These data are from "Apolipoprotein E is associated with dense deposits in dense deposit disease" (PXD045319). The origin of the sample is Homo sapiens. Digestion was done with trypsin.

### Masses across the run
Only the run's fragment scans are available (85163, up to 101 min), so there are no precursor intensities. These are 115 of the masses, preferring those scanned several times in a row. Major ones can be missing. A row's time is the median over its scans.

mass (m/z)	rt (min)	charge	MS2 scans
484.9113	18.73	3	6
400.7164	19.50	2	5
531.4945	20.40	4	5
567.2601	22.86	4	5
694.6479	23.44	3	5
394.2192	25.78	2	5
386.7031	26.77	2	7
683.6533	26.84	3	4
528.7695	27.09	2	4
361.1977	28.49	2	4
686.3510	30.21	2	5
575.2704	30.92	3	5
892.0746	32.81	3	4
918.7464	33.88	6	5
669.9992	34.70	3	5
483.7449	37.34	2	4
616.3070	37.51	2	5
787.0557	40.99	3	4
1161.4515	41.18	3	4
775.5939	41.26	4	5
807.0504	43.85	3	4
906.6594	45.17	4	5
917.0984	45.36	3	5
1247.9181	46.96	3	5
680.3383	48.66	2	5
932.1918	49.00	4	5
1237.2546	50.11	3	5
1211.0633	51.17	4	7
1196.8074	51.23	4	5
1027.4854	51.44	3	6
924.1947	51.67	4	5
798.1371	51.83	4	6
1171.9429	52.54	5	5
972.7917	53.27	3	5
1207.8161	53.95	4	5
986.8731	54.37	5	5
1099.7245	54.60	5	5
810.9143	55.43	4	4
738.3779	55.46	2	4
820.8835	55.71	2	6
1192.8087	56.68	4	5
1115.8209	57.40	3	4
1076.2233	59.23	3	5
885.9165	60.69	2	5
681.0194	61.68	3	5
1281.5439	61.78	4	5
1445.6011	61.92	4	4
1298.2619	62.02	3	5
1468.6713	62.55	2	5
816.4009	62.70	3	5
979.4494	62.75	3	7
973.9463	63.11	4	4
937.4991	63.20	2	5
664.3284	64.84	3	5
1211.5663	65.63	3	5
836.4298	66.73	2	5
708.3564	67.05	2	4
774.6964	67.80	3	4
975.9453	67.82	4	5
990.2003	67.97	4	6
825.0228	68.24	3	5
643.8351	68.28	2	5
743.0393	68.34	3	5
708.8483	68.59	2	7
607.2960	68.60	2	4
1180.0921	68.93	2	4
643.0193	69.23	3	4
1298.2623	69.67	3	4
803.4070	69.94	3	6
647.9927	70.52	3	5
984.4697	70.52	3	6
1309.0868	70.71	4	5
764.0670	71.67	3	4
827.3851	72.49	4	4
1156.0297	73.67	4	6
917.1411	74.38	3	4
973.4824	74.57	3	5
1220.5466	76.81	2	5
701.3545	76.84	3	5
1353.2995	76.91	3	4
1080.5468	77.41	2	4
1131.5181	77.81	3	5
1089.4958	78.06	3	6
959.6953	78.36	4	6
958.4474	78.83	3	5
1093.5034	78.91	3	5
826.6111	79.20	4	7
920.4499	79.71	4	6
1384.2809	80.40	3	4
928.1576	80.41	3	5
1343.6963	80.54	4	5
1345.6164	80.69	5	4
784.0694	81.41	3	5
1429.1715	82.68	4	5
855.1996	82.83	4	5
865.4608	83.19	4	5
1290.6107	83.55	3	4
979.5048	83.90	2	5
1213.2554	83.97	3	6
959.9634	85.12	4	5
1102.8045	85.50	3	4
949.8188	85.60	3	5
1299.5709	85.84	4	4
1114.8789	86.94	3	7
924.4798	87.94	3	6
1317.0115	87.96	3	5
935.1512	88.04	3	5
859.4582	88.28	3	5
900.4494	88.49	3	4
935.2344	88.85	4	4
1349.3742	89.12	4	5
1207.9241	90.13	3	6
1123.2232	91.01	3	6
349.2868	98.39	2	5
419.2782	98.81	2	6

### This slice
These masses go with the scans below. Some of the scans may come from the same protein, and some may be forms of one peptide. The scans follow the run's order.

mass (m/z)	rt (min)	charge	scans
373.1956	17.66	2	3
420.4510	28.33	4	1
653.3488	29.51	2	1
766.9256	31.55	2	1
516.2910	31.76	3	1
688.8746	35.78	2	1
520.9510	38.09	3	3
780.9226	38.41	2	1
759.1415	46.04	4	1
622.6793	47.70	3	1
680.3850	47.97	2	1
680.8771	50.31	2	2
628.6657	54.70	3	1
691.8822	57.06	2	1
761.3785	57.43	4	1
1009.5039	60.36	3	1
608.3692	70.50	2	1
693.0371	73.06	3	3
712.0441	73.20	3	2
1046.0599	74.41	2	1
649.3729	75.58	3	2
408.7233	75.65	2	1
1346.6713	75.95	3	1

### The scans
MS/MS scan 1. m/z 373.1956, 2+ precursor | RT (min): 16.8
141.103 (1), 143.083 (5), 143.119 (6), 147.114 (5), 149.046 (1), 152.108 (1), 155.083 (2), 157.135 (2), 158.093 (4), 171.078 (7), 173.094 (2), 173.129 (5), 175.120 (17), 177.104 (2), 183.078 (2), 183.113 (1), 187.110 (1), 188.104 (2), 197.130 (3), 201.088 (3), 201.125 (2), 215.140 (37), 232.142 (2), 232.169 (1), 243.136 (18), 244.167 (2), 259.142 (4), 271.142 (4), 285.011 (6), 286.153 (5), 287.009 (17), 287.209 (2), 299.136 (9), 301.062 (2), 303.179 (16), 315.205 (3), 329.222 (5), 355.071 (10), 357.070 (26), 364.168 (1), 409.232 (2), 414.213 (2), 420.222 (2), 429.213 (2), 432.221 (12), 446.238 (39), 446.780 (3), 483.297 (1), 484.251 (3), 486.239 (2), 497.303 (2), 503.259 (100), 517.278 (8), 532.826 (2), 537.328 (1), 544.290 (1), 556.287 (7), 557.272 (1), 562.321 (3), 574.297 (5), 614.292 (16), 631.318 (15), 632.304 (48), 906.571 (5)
Explained peaks: 175.120 is y1, 232.142 is y2, 303.179 is y3, 432.221 is y4, 503.259 is y5, 632.304 is y6, 243.136 is b2, 158.093 is y1-NH3, 286.153 is y3-NH3, 414.213 is y4-H2O, 486.239 is y5-NH3, 614.292 is y6-H2O, 215.140 is a2, 173.094 is internal EA-CO, 183.078 is internal EA-H2O, 201.088 is internal EA
Candidate: LEAEAGR (secure, 99%)

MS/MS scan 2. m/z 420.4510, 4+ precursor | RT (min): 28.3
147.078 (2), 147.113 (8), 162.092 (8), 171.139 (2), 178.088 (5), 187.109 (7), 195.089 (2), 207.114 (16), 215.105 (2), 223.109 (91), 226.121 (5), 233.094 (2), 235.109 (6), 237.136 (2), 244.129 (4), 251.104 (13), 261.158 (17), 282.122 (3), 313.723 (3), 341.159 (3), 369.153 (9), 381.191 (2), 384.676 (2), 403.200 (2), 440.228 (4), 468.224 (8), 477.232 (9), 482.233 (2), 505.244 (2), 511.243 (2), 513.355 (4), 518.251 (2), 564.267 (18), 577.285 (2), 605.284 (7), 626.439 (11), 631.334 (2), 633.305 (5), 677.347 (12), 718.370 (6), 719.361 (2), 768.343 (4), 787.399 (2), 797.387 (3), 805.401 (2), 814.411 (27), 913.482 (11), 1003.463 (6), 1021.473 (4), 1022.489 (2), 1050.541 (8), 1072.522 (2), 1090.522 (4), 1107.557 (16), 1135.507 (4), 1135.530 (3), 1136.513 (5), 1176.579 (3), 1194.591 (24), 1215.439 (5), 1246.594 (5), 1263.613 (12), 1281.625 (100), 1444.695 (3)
Explained peaks: 147.113 is y1, 261.158 is y2, 477.232 is y4, 564.267 is y5, 677.347 is y6, 814.411 is y7, 913.482 is y8, 1050.541 is y9, 1107.557 is y10, 1194.591 is y11, 1281.625 is y12, 1444.695 is y13, 482.233 is y13^3+, 511.243 is y14^3+, 235.109 is b2, 244.129 is y2-NH3, 797.387 is y7-NH3, 1090.522 is y10-NH3, 1176.579 is y11-H2O, 1263.613 is y12-H2O, 207.114 is a2, 195.089 is internal GH, 223.109 is internal SY-CO, 233.094 is internal SY-H2O, 237.136 is internal HV, 251.104 is internal SY, 282.122 is internal SGH, 369.153 is internal SSGH, 381.191 is internal SGHV
Candidate: FSYSSGHVHLSSENK (secure, 99%)

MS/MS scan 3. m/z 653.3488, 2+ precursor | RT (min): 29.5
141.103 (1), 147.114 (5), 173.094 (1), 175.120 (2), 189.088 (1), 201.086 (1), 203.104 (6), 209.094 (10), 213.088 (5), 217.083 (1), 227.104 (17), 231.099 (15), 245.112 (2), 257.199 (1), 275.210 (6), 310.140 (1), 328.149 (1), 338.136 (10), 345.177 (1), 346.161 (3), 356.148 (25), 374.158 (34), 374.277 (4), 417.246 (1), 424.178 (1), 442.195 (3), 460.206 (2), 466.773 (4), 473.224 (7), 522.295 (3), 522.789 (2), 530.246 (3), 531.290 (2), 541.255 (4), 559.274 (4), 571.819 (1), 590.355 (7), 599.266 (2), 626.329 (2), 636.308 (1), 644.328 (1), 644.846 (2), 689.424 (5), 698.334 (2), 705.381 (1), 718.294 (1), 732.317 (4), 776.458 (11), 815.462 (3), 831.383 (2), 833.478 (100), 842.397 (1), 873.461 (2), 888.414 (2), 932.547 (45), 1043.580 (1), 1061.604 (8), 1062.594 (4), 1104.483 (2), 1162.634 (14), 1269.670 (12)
Explained peaks: 147.114 is y1, 275.210 is y2, 374.277 is y3, 590.355 is y5, 689.424 is y6, 776.458 is y7, 833.478 is y8, 417.246 is y8^2+, 932.547 is y9, 466.773 is y9^2+, 1061.604 is y10, 531.290 is y10^2+, 1162.634 is y11, 245.112 is b2, 374.158 is b3, 473.224 is b4, 530.246 is b5, 257.199 is y2-H2O, 815.462 is y8-H2O, 1043.580 is y10-H2O, 522.295 is y10-H2O^2+, 522.789 is y10-NH3^2+, 227.104 is b2-H2O, 356.148 is b3-H2O, 599.266 is b6-H2O, 698.334 is b7-H2O, 346.161 is a3, 644.846 is p-NH3^2+, 189.088 is internal SE-CO, 203.104 is internal TE-CO, 213.088 is internal TE-H2O, 217.083 is internal SE, 231.099 is internal TE
Candidate: (ac)-TTEVGSVSEVKK (secure, 99%)

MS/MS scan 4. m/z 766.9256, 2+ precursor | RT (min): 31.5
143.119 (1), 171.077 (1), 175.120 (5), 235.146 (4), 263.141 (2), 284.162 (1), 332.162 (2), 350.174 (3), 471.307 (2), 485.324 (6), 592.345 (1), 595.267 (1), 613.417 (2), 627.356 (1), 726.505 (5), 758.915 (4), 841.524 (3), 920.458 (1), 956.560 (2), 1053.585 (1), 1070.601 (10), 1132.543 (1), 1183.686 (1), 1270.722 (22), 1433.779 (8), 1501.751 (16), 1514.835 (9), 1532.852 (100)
Explained peaks: 175.120 is y1, 485.324 is y4, 613.417 is y5, 726.505 is y6, 841.524 is y7, 956.560 is y8, 1070.601 is y9, 1183.686 is y10, 592.345 is y10^2+, 1270.722 is y11, 1433.779 is y12, 263.141 is b2, 350.174 is b3, 1053.585 is y9-NH3, 627.356 is y11-NH3^2+, 332.162 is b3-H2O, 235.146 is a2, 1532.852 is p
Candidate: VYSLNDDLKPAK(me)R (uncertain, 55%) or VYSLNDDLK(me)PAKR (outside chance, 30%)

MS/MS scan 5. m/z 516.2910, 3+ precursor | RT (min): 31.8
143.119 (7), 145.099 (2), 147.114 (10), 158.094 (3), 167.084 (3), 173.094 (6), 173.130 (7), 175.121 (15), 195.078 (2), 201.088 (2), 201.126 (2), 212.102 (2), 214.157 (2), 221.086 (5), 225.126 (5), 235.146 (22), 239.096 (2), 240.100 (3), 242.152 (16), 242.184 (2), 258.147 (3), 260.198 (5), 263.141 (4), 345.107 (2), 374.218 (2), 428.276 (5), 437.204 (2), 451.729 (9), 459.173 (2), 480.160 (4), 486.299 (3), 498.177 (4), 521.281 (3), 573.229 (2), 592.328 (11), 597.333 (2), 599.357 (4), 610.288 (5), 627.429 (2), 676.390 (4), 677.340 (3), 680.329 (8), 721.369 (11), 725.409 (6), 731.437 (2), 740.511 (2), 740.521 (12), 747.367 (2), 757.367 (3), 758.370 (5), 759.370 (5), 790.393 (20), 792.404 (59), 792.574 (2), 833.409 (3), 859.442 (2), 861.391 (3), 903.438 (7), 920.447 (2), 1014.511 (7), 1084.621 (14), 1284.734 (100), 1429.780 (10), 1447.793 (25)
Explained peaks: 175.121 is y1, 627.429 is y5, 740.511 is y6, 428.276 is y7^2+, 1084.621 is y9, 599.357 is y10^2+, 1284.734 is y11, 1447.793 is y12, 263.141 is b2, 920.447 is b8, 158.094 is y1-NH3, 1429.780 is y12-H2O, 235.146 is a2, 173.130 is internal SL-CO, 201.126 is internal SL, 214.157 is internal AK(me), 345.107 is internal NDD
Candidate: VYSLNDDLK(me)PAK(me)R (probable, 85%)

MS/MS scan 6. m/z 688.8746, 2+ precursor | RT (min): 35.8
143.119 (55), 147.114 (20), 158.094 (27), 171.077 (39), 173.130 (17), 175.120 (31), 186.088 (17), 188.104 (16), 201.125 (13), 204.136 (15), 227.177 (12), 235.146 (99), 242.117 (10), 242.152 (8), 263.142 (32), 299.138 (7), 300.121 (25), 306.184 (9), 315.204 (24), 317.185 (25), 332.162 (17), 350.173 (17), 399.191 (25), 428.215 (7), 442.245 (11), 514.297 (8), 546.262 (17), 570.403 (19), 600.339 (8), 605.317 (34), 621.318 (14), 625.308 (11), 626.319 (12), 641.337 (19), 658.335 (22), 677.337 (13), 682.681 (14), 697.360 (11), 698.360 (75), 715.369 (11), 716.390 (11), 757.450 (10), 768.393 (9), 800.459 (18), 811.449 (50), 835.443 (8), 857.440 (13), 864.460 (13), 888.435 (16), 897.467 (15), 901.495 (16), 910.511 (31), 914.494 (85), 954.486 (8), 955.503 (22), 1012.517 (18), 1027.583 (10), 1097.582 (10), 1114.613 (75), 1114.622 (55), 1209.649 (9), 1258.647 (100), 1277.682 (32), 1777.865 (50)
Against scan 5, the neutral mass is about 170.12 Da lighter. Shared peaks include that scan's b2. Moved by the same mass, divided by the ion's charge: scan 5's y6 to 570.403 (y5 here), y9 to 914.494 (y8 here), y10^2+ to 514.297 (y9^2+ here), y11 to 1114.613 (y10 here), y12 to 1277.682 (y11 here).
Explained peaks: 147.114 is y1, 315.204 is y3, 570.403 is y5, 800.459 is y7, 914.494 is y8, 1027.583 is y9, 514.297 is y9^2+, 1114.613 is y10, 1277.682 is y11, 263.142 is b2, 350.173 is b3, 201.125 is y2-NH3, 897.467 is y8-NH3, 1097.582 is y10-NH3, 332.162 is b3-H2O, 235.146 is a2
Candidate: VYSLNDDLK(me)PAK (probable, 85%)

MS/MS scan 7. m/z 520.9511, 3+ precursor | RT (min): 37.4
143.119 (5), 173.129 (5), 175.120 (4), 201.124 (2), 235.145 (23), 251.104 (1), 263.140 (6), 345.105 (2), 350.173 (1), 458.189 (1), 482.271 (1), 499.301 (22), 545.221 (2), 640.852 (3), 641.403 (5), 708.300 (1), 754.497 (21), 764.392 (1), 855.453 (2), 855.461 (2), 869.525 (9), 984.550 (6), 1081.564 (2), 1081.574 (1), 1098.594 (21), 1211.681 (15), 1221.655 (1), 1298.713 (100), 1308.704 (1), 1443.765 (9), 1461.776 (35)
Compared with scan 5, the neutral mass is about 13.98 Da heavier. Shared peaks include scan 5's b2 and y1. Moved by the same mass: that scan's y6 to 754.497, y9 to 1098.594, y11 to 1298.713, y12 to 1461.776.
Explained peaks: 175.120 is y1, 754.497 is y6, 869.525 is y7, 984.550 is y8, 1098.594 is y9, 1211.681 is y10, 1298.713 is y11, 1461.776 is y12, 263.140 is b2, 350.173 is b3, 1081.564 is y9-NH3, 640.852 is y11-H2O^2+, 1443.765 is y12-H2O, 235.145 is a2, 173.129 is internal SL-CO, 201.124 is internal SL, 251.104 is internal YS, 345.105 is internal NDD, 458.189 is internal LNDD, 143.119 is imm. K(ac)
Candidate: VYSLNDDLK(ac)PAKR (uncertain, 50%) or VYSLNDDLKPAK(ac)R (outside chance, 35%)

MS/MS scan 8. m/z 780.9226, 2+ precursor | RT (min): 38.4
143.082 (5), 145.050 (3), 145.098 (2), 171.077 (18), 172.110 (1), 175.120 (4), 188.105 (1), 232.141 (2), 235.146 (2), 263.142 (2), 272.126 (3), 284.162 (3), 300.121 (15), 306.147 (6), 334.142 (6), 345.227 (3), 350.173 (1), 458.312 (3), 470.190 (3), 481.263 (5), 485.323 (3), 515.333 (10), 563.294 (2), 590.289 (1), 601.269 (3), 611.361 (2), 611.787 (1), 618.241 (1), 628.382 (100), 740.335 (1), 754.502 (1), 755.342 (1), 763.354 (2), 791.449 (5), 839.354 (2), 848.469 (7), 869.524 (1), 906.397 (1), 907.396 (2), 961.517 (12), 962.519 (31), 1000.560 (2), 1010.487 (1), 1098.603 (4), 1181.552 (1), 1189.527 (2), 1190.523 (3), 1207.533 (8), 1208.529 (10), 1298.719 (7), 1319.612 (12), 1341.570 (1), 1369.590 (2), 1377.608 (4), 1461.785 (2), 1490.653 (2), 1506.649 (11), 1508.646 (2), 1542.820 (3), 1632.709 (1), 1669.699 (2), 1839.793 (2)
Explained peaks: 175.120 is y1, 345.227 is y2, 754.502 is y6, 869.524 is y7, 1098.603 is y9, 1298.719 is y11, 1461.785 is y12, 263.142 is b2, 350.173 is b3, 235.146 is a2
Candidate: VYSLNDDLKPAK(ac)R (uncertain, 40%)

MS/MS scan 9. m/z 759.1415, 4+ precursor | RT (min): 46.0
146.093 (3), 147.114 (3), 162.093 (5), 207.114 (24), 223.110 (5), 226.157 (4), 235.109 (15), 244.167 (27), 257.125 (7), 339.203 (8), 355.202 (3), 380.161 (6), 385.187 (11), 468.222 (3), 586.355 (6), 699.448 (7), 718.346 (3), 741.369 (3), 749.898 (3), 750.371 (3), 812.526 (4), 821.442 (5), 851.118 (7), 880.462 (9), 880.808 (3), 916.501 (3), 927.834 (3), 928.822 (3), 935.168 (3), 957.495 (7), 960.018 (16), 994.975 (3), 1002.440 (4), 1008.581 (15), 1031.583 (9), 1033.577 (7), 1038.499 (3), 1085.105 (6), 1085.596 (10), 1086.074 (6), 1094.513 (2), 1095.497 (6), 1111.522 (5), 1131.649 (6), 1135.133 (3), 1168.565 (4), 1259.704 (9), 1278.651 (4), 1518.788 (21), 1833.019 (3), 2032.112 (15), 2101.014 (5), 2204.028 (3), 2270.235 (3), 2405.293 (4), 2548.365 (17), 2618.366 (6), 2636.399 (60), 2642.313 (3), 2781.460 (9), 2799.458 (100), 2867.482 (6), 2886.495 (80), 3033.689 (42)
Compared with scan 2, this peptide measures about 1354.76 Da heavier. The peaks in common include scan 2's b2 and y1. Moved by the same mass: that scan's y6 to 2032.112 (y18 here), y9 to 2405.293 (y21 here), y12 to 2636.399 (y24 here), y13 to 2799.458 (y25 here).
Explained peaks: 147.114 is y1, 244.167 is y2, 586.355 is y5, 699.448 is y6, 812.526 is y7, 916.501 is y16^2+, 960.018 is y17^2+, 2032.112 is y18, 1085.105 is y19^2+, 2405.293 is y21, 821.442 is y22^3+, 2636.399 is y24, 2799.458 is y25, 2886.495 is y26, 235.109 is b2, 1002.440 is b9, 1111.522 is b20^2+, 226.157 is y2-H2O, 355.202 is y3-NH3, 2618.366 is y24-H2O, 2781.460 is y25-H2O, 380.161 is b3-H2O, 2204.028 is b20-H2O, 207.114 is a2, 339.203 is internal IQP
Candidate: FSYSSGHVHLSSENK(me)FQNSAILTIQPK (favoured, 65%) or FSYSSGHVHLSSE(me)NKFQNSAILTIQPK (outside chance, 15%)

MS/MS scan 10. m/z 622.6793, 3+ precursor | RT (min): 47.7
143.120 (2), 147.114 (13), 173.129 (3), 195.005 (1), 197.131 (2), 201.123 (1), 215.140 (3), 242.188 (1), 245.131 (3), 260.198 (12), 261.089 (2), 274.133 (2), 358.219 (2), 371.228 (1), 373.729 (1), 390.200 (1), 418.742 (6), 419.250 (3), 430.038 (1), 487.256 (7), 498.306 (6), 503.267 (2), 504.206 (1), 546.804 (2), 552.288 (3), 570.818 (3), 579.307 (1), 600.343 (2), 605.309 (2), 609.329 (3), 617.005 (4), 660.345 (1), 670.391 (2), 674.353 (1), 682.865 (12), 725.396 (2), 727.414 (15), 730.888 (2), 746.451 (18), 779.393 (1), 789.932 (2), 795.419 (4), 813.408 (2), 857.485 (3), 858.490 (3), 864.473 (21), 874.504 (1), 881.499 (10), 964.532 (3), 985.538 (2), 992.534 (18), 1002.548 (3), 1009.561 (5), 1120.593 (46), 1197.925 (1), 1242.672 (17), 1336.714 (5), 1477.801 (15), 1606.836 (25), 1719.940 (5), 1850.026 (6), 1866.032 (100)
Explained peaks: 147.114 is y1, 260.198 is y2, 746.451 is y6, 373.729 is y6^2+, 874.504 is y7, 498.306 is b4, 670.391 is b6, 727.414 is b7, 864.473 is b8, 992.534 is b9, 1120.593 is b10, 609.329 is b11^2+, 682.865 is b12^2+, 1477.801 is b13, 1606.836 is b14, 1719.940 is b15, 242.188 is y2-H2O, 371.228 is y3-H2O, 857.485 is y7-NH3, 985.538 is y8-NH3, 789.932 is y14-H2O^2+, 552.288 is b10-NH3^2+, 674.353 is b12-NH3^2+, 730.888 is b13-NH3^2+, 795.419 is b14-NH3^2+, 964.532 is a9, 617.005 is p-NH3^3+, 1866.032 is p, 245.131 is internal PF, 487.256 is internal PFLE, 600.343 is internal PFLEL
Candidate: RLLDTAGHQQPFLELK (secure, 99%)

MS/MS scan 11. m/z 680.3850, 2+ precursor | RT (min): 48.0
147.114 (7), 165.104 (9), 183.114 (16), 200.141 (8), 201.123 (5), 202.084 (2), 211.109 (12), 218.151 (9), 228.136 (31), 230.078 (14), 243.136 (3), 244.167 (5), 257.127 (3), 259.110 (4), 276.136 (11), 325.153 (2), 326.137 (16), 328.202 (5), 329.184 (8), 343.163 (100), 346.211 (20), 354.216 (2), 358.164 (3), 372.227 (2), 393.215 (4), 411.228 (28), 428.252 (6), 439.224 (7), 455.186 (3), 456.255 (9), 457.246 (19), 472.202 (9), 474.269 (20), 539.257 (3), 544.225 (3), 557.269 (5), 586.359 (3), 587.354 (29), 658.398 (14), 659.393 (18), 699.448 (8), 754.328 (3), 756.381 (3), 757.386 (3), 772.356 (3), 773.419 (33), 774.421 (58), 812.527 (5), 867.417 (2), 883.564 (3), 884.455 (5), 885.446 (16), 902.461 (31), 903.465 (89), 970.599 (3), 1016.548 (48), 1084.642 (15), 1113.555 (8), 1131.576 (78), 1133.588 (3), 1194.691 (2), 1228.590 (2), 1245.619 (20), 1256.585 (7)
Explained peaks: 147.114 is y1, 244.167 is y2, 372.227 is y3, 586.359 is y5, 699.448 is y6, 812.527 is y7, 883.564 is y8, 970.599 is y9, 1084.642 is y10, 276.136 is b2, 774.421 is b7, 354.216 is y3-H2O, 1194.691 is y11-H2O, 259.110 is b2-NH3, 757.386 is b7-NH3
Candidate: FQNSAILTIQPK (probable, 90%)
Likely co-fragmented peptide: LNDLEDALQQAK (2+), giving 218.151 is y2, 228.136 is b2, 343.163 is b3, 346.211 is y3, 474.269 is y4, 587.354 is y5, 773.419 is y7, 902.461 is y8

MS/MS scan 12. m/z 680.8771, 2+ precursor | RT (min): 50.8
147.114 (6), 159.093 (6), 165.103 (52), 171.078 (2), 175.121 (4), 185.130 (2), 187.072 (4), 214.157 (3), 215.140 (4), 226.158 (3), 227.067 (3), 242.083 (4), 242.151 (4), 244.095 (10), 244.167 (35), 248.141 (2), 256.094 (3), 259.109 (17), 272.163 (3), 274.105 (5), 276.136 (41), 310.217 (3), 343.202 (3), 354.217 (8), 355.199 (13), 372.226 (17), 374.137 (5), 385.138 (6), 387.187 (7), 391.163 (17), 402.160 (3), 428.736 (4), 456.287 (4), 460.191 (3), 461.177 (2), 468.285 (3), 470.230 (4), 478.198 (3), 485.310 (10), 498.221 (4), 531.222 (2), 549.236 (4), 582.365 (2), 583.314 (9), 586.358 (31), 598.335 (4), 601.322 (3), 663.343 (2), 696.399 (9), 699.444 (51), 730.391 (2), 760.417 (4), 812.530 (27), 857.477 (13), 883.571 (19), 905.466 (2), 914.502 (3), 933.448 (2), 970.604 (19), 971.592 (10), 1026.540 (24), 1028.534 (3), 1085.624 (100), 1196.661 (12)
Against scan 11, the neutral mass is about 0.98 Da heavier. Recurring here: scan 11's y1, y2, y3, y5, y6, y7, y8 and y9. Shifted by that mass: that scan's y10 to 1085.624.
Explained peaks: 147.114 is y1, 244.167 is y2, 372.226 is y3, 485.310 is y4, 586.358 is y5, 699.444 is y6, 812.530 is y7, 883.571 is y8, 970.604 is y9, 1085.624 is y10, 276.136 is b2, 391.163 is b3, 478.198 is b4, 549.236 is b5, 226.158 is y2-H2O, 354.217 is y3-H2O, 355.199 is y3-NH3, 468.285 is y4-NH3, 1196.661 is y11-NH3, 598.335 is y11-H2O^2+, 259.109 is b2-NH3, 374.137 is b3-NH3, 460.191 is b4-H2O, 531.222 is b5-H2O, 248.141 is a2, 185.130 is internal AI, 214.157 is internal IQ-CO, 215.140 is internal LT, 242.151 is internal IQ, 244.095 is internal QN(deam), 256.094 is internal N(deam)SA-H2O, 272.163 is internal SAI, 274.105 is internal N(deam)SA, 343.202 is internal TIQ, 387.187 is internal N(deam)SAI, 456.287 is internal LTIQ
Candidate: FQN(deam)SAILTIQPK (secure, 99%)

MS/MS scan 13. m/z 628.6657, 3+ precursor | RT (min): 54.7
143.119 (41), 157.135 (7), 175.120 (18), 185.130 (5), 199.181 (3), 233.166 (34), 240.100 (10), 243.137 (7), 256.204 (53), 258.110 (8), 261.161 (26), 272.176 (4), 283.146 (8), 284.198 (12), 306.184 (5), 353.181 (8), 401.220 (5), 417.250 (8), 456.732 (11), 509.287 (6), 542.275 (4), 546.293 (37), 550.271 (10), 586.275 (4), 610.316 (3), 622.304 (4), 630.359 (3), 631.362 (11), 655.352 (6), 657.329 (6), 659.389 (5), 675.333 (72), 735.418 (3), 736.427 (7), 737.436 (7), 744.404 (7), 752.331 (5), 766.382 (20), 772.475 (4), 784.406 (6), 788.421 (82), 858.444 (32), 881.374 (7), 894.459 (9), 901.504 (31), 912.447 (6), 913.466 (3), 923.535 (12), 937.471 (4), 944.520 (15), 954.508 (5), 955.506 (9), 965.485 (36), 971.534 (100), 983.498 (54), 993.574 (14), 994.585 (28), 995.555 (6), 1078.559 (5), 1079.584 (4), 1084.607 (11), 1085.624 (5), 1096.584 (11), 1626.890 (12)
Explained peaks: 175.120 is y1, 417.250 is y3, 546.293 is y4, 675.333 is y5, 788.421 is y6, 901.504 is y7, 1626.890 is y13, 258.110 is b2, 655.352 is b5, 784.406 is b6, 912.447 is b7, 456.732 is b7^2+, 983.498 is b8, 1096.584 is b9, 657.329 is y5-H2O, 955.506 is y8-NH3, 240.100 is b2-H2O, 353.181 is b3-H2O, 509.287 is b4-H2O, 766.382 is b6-H2O, 894.459 is b7-H2O, 965.485 is b8-H2O, 1078.559 is b9-H2O, 157.135 is internal AL-CO, 185.130 is internal AL, 243.137 is internal LE, 542.275 is internal RQEQ
Candidate: EQLRQEQALLEEIER (secure, 99%)

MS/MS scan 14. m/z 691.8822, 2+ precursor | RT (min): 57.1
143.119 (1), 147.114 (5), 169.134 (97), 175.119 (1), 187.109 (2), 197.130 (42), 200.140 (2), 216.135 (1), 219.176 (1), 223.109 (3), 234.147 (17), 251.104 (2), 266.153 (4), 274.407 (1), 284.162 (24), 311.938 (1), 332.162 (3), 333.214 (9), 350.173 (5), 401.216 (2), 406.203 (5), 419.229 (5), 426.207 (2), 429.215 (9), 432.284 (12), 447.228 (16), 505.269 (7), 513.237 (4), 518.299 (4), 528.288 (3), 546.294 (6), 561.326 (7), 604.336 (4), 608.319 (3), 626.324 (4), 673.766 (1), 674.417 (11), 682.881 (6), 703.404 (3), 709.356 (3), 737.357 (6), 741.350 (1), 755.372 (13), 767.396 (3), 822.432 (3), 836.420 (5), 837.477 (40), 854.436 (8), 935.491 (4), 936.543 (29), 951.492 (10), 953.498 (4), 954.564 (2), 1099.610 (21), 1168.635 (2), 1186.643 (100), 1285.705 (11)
Explained peaks: 147.114 is y1, 234.147 is y2, 333.214 is y3, 432.284 is y4, 561.326 is y5, 674.417 is y6, 837.477 is y7, 936.543 is y8, 1099.610 is y9, 1186.643 is y10, 1285.705 is y11, 197.130 is b2, 284.162 is b3, 447.228 is b4, 546.294 is b5, 709.356 is b6, 822.432 is b7, 951.492 is b8, 216.135 is y2-H2O, 1168.635 is y10-H2O, 266.153 is b3-H2O, 429.215 is b4-H2O, 528.288 is b5-H2O, 169.134 is a2, 419.229 is a4, 518.299 is a5, 682.881 is p-H2O^2+, 187.109 is internal VS, 223.109 is internal SY-CO, 251.104 is internal SY, 332.162 is internal VSY-H2O, 350.173 is internal VSY, 406.203 is internal YLE, 426.207 is internal YVY, 505.269 is internal VYLE, 513.237 is internal SYVY
Candidate: PVSYVYLEVVSK (secure, 99%)

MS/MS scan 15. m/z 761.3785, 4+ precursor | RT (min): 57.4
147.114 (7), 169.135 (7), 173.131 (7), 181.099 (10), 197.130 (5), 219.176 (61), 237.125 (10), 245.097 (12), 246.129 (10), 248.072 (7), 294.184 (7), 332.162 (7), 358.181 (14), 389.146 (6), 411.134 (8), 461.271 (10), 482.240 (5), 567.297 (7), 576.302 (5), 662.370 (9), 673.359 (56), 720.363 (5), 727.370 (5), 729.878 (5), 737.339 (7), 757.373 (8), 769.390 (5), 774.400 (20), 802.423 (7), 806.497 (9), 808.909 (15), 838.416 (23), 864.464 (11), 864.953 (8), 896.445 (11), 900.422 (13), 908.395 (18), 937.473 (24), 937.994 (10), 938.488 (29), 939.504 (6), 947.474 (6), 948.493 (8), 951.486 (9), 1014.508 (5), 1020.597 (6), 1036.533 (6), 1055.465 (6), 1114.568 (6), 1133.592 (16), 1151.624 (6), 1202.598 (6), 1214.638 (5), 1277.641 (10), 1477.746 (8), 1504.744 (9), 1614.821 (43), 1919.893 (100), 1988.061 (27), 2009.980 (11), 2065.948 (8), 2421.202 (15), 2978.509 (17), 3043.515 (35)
Explained peaks: 147.114 is y1, 461.271 is y4, 576.302 is y5, 673.359 is y6, 774.400 is y7, 937.473 is y8, 1036.533 is y9, 1133.592 is y10, 567.297 is y10^2+, 1477.746 is y13, 1614.821 is y14, 864.464 is y15^2+, 937.994 is y16^2+, 1988.061 is y17, 769.390 is y20^3+, 2421.202 is y21, 245.097 is b2, 358.181 is b3, 908.395 is b8, 1055.465 is b9, 757.373 is y7-NH3, 1202.598 is y21-NH3^2+, 181.099 is b2-CH4SO, 294.184 is b3-CH4SO, 482.240 is internal HTDK
Candidate: M(ox)PITYDNGFLFIHTDKPVYTPDQSVK (secure, 99%)

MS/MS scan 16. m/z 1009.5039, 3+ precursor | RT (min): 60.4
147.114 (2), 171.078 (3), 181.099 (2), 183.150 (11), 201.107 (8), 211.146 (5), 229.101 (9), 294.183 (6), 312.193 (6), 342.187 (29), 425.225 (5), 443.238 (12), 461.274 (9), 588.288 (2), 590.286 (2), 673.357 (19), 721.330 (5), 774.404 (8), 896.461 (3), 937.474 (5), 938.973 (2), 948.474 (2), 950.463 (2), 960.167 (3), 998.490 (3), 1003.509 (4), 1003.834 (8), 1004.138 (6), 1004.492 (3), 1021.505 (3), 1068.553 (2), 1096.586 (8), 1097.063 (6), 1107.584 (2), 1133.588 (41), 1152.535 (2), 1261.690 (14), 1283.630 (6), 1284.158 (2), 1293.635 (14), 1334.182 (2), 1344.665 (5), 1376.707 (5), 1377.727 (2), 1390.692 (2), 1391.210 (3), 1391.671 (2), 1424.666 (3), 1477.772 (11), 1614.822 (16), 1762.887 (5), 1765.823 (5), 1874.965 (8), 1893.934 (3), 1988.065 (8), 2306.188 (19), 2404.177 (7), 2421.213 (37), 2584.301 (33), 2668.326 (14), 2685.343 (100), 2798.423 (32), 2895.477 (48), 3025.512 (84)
Compared with scan 15, the neutral mass is about 16.00 Da lighter. Recurring here: that scan's y6, y7, y8, y10, y13, y14, y17 and y21. Moved by the same mass: that scan's b2 to 229.101, b3 to 342.187.
Explained peaks: 147.114 is y1, 461.274 is y4, 673.357 is y6, 774.404 is y7, 937.474 is y8, 1133.588 is y10, 1261.690 is y11, 1376.707 is y12, 1477.772 is y13, 1614.822 is y14, 1874.965 is y16, 1988.065 is y17, 1096.586 is y19^2+, 2306.188 is y20, 2421.213 is y21, 2584.301 is y22, 2685.343 is y23, 2798.423 is y24, 2895.477 is y25, 229.101 is b2, 342.187 is b3, 443.238 is b4, 721.330 is b6, 1152.535 is b10, 1765.823 is b15, 1893.934 is b16, 1283.630 is b22^2+, 2404.177 is y21-NH3, 1284.158 is y22-NH3^2+, 2668.326 is y23-NH3, 1334.182 is y23-H2O^2+, 1390.692 is y24-H2O^2+, 1391.210 is y24-NH3^2+, 425.225 is b4-H2O, 588.288 is b5-H2O, 938.973 is b16-NH3^2+, 201.107 is a2, 1003.509 is p-H2O^3+, 1003.834 is p-NH3^3+, 183.150 is internal PI-CO, 211.146 is internal PI, 294.183 is internal PIT-H2O, 312.193 is internal PIT, 590.286 is internal PITYD
Candidate: MPITYDNGFLFIHTDKPVYTPDQSVK (secure, 99%)

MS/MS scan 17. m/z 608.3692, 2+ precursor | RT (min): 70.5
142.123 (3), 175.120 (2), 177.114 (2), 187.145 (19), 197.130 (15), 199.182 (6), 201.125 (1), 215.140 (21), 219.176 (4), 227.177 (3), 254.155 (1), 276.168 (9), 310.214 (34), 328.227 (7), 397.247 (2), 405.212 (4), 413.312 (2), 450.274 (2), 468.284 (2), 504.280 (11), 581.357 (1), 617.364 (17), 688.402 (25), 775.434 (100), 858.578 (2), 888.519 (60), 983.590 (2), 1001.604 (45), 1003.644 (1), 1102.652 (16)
Explained peaks: 175.120 is y1, 276.168 is y2, 405.212 is y3, 504.280 is y4, 617.364 is y5, 688.402 is y6, 775.434 is y7, 888.519 is y8, 1001.604 is y9, 1102.652 is y10, 215.140 is b2, 328.227 is b3, 983.590 is y9-H2O, 197.130 is b2-H2O, 310.214 is b3-H2O, 187.145 is a2, 199.182 is internal LL-CO, 201.125 is internal LS, 227.177 is internal LL
Candidate: ITLLSALVETR (secure, 99%)

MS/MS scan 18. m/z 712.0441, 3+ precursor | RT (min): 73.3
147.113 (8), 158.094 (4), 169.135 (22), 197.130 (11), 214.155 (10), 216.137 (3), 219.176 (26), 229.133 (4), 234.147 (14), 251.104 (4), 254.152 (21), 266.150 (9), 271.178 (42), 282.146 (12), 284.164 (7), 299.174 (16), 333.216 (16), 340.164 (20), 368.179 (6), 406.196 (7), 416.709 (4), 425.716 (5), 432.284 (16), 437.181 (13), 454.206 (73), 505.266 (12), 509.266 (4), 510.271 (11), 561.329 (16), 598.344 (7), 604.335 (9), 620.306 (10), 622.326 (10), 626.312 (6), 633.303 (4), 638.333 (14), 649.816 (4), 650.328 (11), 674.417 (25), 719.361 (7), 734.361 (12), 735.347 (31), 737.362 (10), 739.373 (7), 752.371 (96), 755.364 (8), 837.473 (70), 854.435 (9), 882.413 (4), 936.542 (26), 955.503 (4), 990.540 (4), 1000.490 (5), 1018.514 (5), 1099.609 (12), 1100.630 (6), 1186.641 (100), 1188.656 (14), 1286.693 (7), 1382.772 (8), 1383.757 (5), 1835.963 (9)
Compared with scan 14, this peptide measures about 751.36 Da heavier. Shared peaks include that scan's y3, y4, y5, y6, y7, y8, y9 and y10.
Explained peaks: 147.113 is y1, 234.147 is y2, 333.216 is y3, 432.284 is y4, 561.329 is y5, 674.417 is y6, 837.473 is y7, 936.542 is y8, 1099.609 is y9, 1186.641 is y10, 1382.772 is y12, 1835.963 is y17, 299.174 is b2, 510.271 is b5, 638.333 is b6, 752.371 is b7, 216.137 is y2-H2O, 282.146 is b2-NH3, 734.361 is b7-H2O, 735.347 is b7-NH3, 1018.514 is b10-NH3, 158.094 is a1, 271.178 is a2, 169.135 is internal PV-CO, 197.130 is internal PV, 251.104 is internal SY, 266.150 is internal PVS-H2O, 284.164 is internal PVS, 340.164 is internal QNP, 454.206 is internal PGGQN, 505.266 is internal VYLE
Candidate: (cam)-QLPGGQNPVSYVYLEVVSK (favoured, 70%)

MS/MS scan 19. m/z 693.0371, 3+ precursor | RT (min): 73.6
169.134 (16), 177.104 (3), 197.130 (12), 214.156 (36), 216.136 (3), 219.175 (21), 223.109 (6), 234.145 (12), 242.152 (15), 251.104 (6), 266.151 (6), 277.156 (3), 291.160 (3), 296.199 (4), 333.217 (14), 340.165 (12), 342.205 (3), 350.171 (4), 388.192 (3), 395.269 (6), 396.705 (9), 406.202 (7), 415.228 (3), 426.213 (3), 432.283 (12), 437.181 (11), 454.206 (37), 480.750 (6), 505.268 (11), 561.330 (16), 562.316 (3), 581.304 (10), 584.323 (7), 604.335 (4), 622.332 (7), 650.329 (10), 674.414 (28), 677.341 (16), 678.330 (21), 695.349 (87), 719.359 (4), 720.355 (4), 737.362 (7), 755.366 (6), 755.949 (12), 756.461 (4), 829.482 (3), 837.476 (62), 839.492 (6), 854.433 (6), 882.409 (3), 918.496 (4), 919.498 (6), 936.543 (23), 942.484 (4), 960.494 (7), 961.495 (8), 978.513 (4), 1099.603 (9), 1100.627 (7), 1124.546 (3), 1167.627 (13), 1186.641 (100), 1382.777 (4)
Against scan 14, the neutral mass is about 694.34 Da heavier. The peaks in common include scan 14's y3, y4, y5, y6, y7, y8, y9 and y10. Moved by the same mass: scan 14's b3 to 978.513 (b10 here).
Explained peaks: 234.145 is y2, 333.217 is y3, 432.283 is y4, 561.330 is y5, 674.414 is y6, 837.476 is y7, 936.543 is y8, 1099.603 is y9, 1186.641 is y10, 1382.777 is y12, 918.496 is y17^2+, 242.152 is b2, 581.304 is b6, 695.349 is b7, 978.513 is b10, 216.136 is y2-H2O, 677.341 is b7-H2O, 678.330 is b7-NH3, 960.494 is b10-H2O, 961.495 is b10-NH3, 1124.546 is b11-NH3, 214.156 is a2, 169.134 is internal PV-CO, 197.130 is internal PV, 223.109 is internal SY-CO, 251.104 is internal SY, 277.156 is internal YL, 340.165 is internal QNP, 342.205 is internal LEV, 350.171 is internal VSY, 388.192 is internal YLE-H2O, 406.202 is internal YLE, 454.206 is internal PGGQN, 505.268 is internal VYLE
Candidate: QLPGGQNPVSYVYLEVVSK (secure, 99%)

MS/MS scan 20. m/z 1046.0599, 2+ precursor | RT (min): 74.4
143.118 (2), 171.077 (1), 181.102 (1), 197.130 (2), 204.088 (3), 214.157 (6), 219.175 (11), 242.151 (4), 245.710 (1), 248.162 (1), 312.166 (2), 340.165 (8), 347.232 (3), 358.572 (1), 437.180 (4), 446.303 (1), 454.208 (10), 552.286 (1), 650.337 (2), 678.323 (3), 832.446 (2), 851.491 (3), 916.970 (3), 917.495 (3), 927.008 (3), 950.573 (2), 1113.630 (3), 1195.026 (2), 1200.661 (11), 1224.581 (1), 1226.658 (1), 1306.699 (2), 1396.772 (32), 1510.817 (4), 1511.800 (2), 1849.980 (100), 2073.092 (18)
Explained peaks: no ion series assigned
Candidate: unidentified

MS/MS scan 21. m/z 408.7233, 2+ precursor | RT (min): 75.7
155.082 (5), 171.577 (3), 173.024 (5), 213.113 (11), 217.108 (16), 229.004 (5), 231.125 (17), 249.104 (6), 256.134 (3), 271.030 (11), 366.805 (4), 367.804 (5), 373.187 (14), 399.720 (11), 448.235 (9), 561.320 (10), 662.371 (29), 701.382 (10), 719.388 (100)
Explained peaks: 448.235 is y3, 561.320 is y4, 662.371 is y5, 719.388 is y6, 155.082 is b2, 256.134 is b3, 701.382 is y6-H2O, 399.720 is p-H2O^2+
Candidate: PGTLC(cam)LR (secure, 98%)

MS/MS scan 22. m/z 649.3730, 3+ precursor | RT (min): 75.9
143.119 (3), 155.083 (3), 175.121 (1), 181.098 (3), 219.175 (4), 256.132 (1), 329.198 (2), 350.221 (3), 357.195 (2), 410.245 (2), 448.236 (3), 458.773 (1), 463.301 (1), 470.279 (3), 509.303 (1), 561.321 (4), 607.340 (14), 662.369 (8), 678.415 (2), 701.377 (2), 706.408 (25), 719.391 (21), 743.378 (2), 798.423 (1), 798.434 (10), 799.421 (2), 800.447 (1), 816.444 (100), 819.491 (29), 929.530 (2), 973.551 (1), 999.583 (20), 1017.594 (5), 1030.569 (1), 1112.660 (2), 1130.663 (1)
Against scan 21, this peptide measures about 1129.67 Da heavier. The peaks in common include that scan's y3, y4, y5 and y6.
Explained peaks: 175.121 is y1, 448.236 is y3, 561.321 is y4, 662.369 is y5, 719.391 is y6, 816.444 is y7, 929.530 is y8, 1030.569 is y9, 357.195 is b2, 470.279 is b3, 607.340 is b4, 706.408 is b5, 819.491 is b6, 458.773 is b7^2+, 1017.594 is b8, 509.303 is b8^2+, 701.377 is y6-H2O, 798.434 is y7-H2O, 799.421 is y7-NH3, 999.583 is b8-H2O, 1112.660 is b9-H2O, 143.119 is a1, 329.198 is a2, 678.415 is a5, 155.083 is internal PG, 256.132 is internal PGT, 350.221 is internal LHV
Candidate: (cam)-LWLHVLPTLPGTLC(cam)LR (favoured, 70%)

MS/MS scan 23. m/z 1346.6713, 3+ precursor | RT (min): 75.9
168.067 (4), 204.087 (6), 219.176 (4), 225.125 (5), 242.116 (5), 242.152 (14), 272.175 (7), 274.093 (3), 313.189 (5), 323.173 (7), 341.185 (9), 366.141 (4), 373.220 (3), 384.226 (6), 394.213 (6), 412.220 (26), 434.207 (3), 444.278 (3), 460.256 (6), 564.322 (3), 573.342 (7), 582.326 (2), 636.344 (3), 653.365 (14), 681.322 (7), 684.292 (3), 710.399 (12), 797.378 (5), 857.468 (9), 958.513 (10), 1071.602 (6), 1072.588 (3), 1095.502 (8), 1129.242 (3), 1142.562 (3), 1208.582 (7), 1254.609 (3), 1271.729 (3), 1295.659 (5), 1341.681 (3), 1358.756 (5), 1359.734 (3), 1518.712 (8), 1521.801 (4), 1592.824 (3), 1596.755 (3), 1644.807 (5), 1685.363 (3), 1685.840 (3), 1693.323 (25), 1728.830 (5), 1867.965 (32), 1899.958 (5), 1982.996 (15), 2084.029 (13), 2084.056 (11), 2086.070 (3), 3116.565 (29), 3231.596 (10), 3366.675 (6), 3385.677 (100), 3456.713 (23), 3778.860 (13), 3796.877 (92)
Explained peaks: 272.175 is y2, 373.220 is y3, 460.256 is y4, 573.342 is y5, 710.399 is y6, 857.468 is y7, 958.513 is y8, 1071.602 is y9, 1271.729 is y11, 1358.756 is y12, 1521.801 is y13, 1592.824 is y14, 1867.965 is y17, 1982.996 is y18, 2084.029 is y19, 1142.562 is y21^2+, 3116.565 is y29, 3231.596 is y30, 1644.807 is y31^2+, 3385.677 is y32, 1693.323 is y32^2+, 3456.713 is y33, 1728.830 is y33^2+, 3796.877 is y37, 242.152 is b2, 582.326 is b6, 653.365 is b7, 3778.860 is y37-H2O, 225.125 is b2-NH3, 564.322 is b6-H2O, 636.344 is b7-NH3, 242.116 is internal PGS, 341.185 is internal PGSV, 412.220 is internal PGSVA
Candidate: LQPGSVAPGN(deam)GEEVISFATVTDSTSAYSSLLTFHLSTPR (favoured, 65%)

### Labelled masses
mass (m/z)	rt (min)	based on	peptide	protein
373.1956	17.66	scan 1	LEAEAGR	PLEC (or a close relative)
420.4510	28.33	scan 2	FSYSSGHVHLSSENK	C5
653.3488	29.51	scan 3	(ac)-TTEVGSVSEVKK	EPB41L2
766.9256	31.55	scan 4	VYSLNDDLKPAK(me)R (site uncertain)	C5
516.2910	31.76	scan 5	VYSLNDDLK(me)PAK(me)R	C5
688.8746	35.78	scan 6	VYSLNDDLK(me)PAK	C5
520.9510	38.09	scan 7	VYSLNDDLK(ac)PAKR (site uncertain)	C5
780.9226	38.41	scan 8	VYSLNDDLKPAK(ac)R (only a guess)	C5, if the peptide is right
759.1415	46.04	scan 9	FSYSSGHVHLSSENK(me)FQNSAILTIQPK (uncertain)	C5, if the peptide is right
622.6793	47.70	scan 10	RLLDTAGHQQPFLELK	INHBE
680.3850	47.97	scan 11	FQNSAILTIQPK	C5
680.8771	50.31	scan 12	FQN(deam)SAILTIQPK	C5
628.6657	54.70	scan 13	EQLRQEQALLEEIER	PLEC
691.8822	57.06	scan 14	PVSYVYLEVVSK	C5
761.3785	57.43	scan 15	M(ox)PITYDNGFLFIHTDKPVYTPDQSVK	C5
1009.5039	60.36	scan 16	MPITYDNGFLFIHTDKPVYTPDQSVK	C5
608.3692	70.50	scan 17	ITLLSALVETR	SERPINA3
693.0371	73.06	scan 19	QLPGGQNPVSYVYLEVVSK	C5
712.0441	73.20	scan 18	(cam)-QLPGGQNPVSYVYLEVVSK (uncertain)	C5, if the peptide is right
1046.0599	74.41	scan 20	unknown	-
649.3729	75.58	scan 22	(cam)-LWLHVLPTLPGTLC(cam)LR (uncertain)	INHBE, if the peptide is right
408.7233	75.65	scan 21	PGTLC(cam)LR	INHBE
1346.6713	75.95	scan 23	LQPGSVAPGN(deam)GEEVISFATVTDSTSAYSSLLTFHLSTPR (uncertain)	INHBE, if the peptide is right

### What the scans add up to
- Scans 1 and 13: 2 peptides of Plectin (PLEC, Q15149). These scans cover residues 1383-1397 and 1926-1932 of its 4684 residues. 1 of the peptides could also come from a close relative.
- Scans 2, 4, 5, 6, 7, 11, 12, 14, 15, 16 and 19: 7 peptides of Complement C5 (C5, P01031). These scans cover residues 64-109, 117-142 and 145-157 of its 1676 residues. Scans 8, 9 and 18 may belong here too.
- Scans 10 and 21: 2 peptides of Inhibin beta E chain (INHBE, P58166). These scans cover residues 135-141 and 207-222 of its 350 residues. Scans 22 and 23 may belong here too.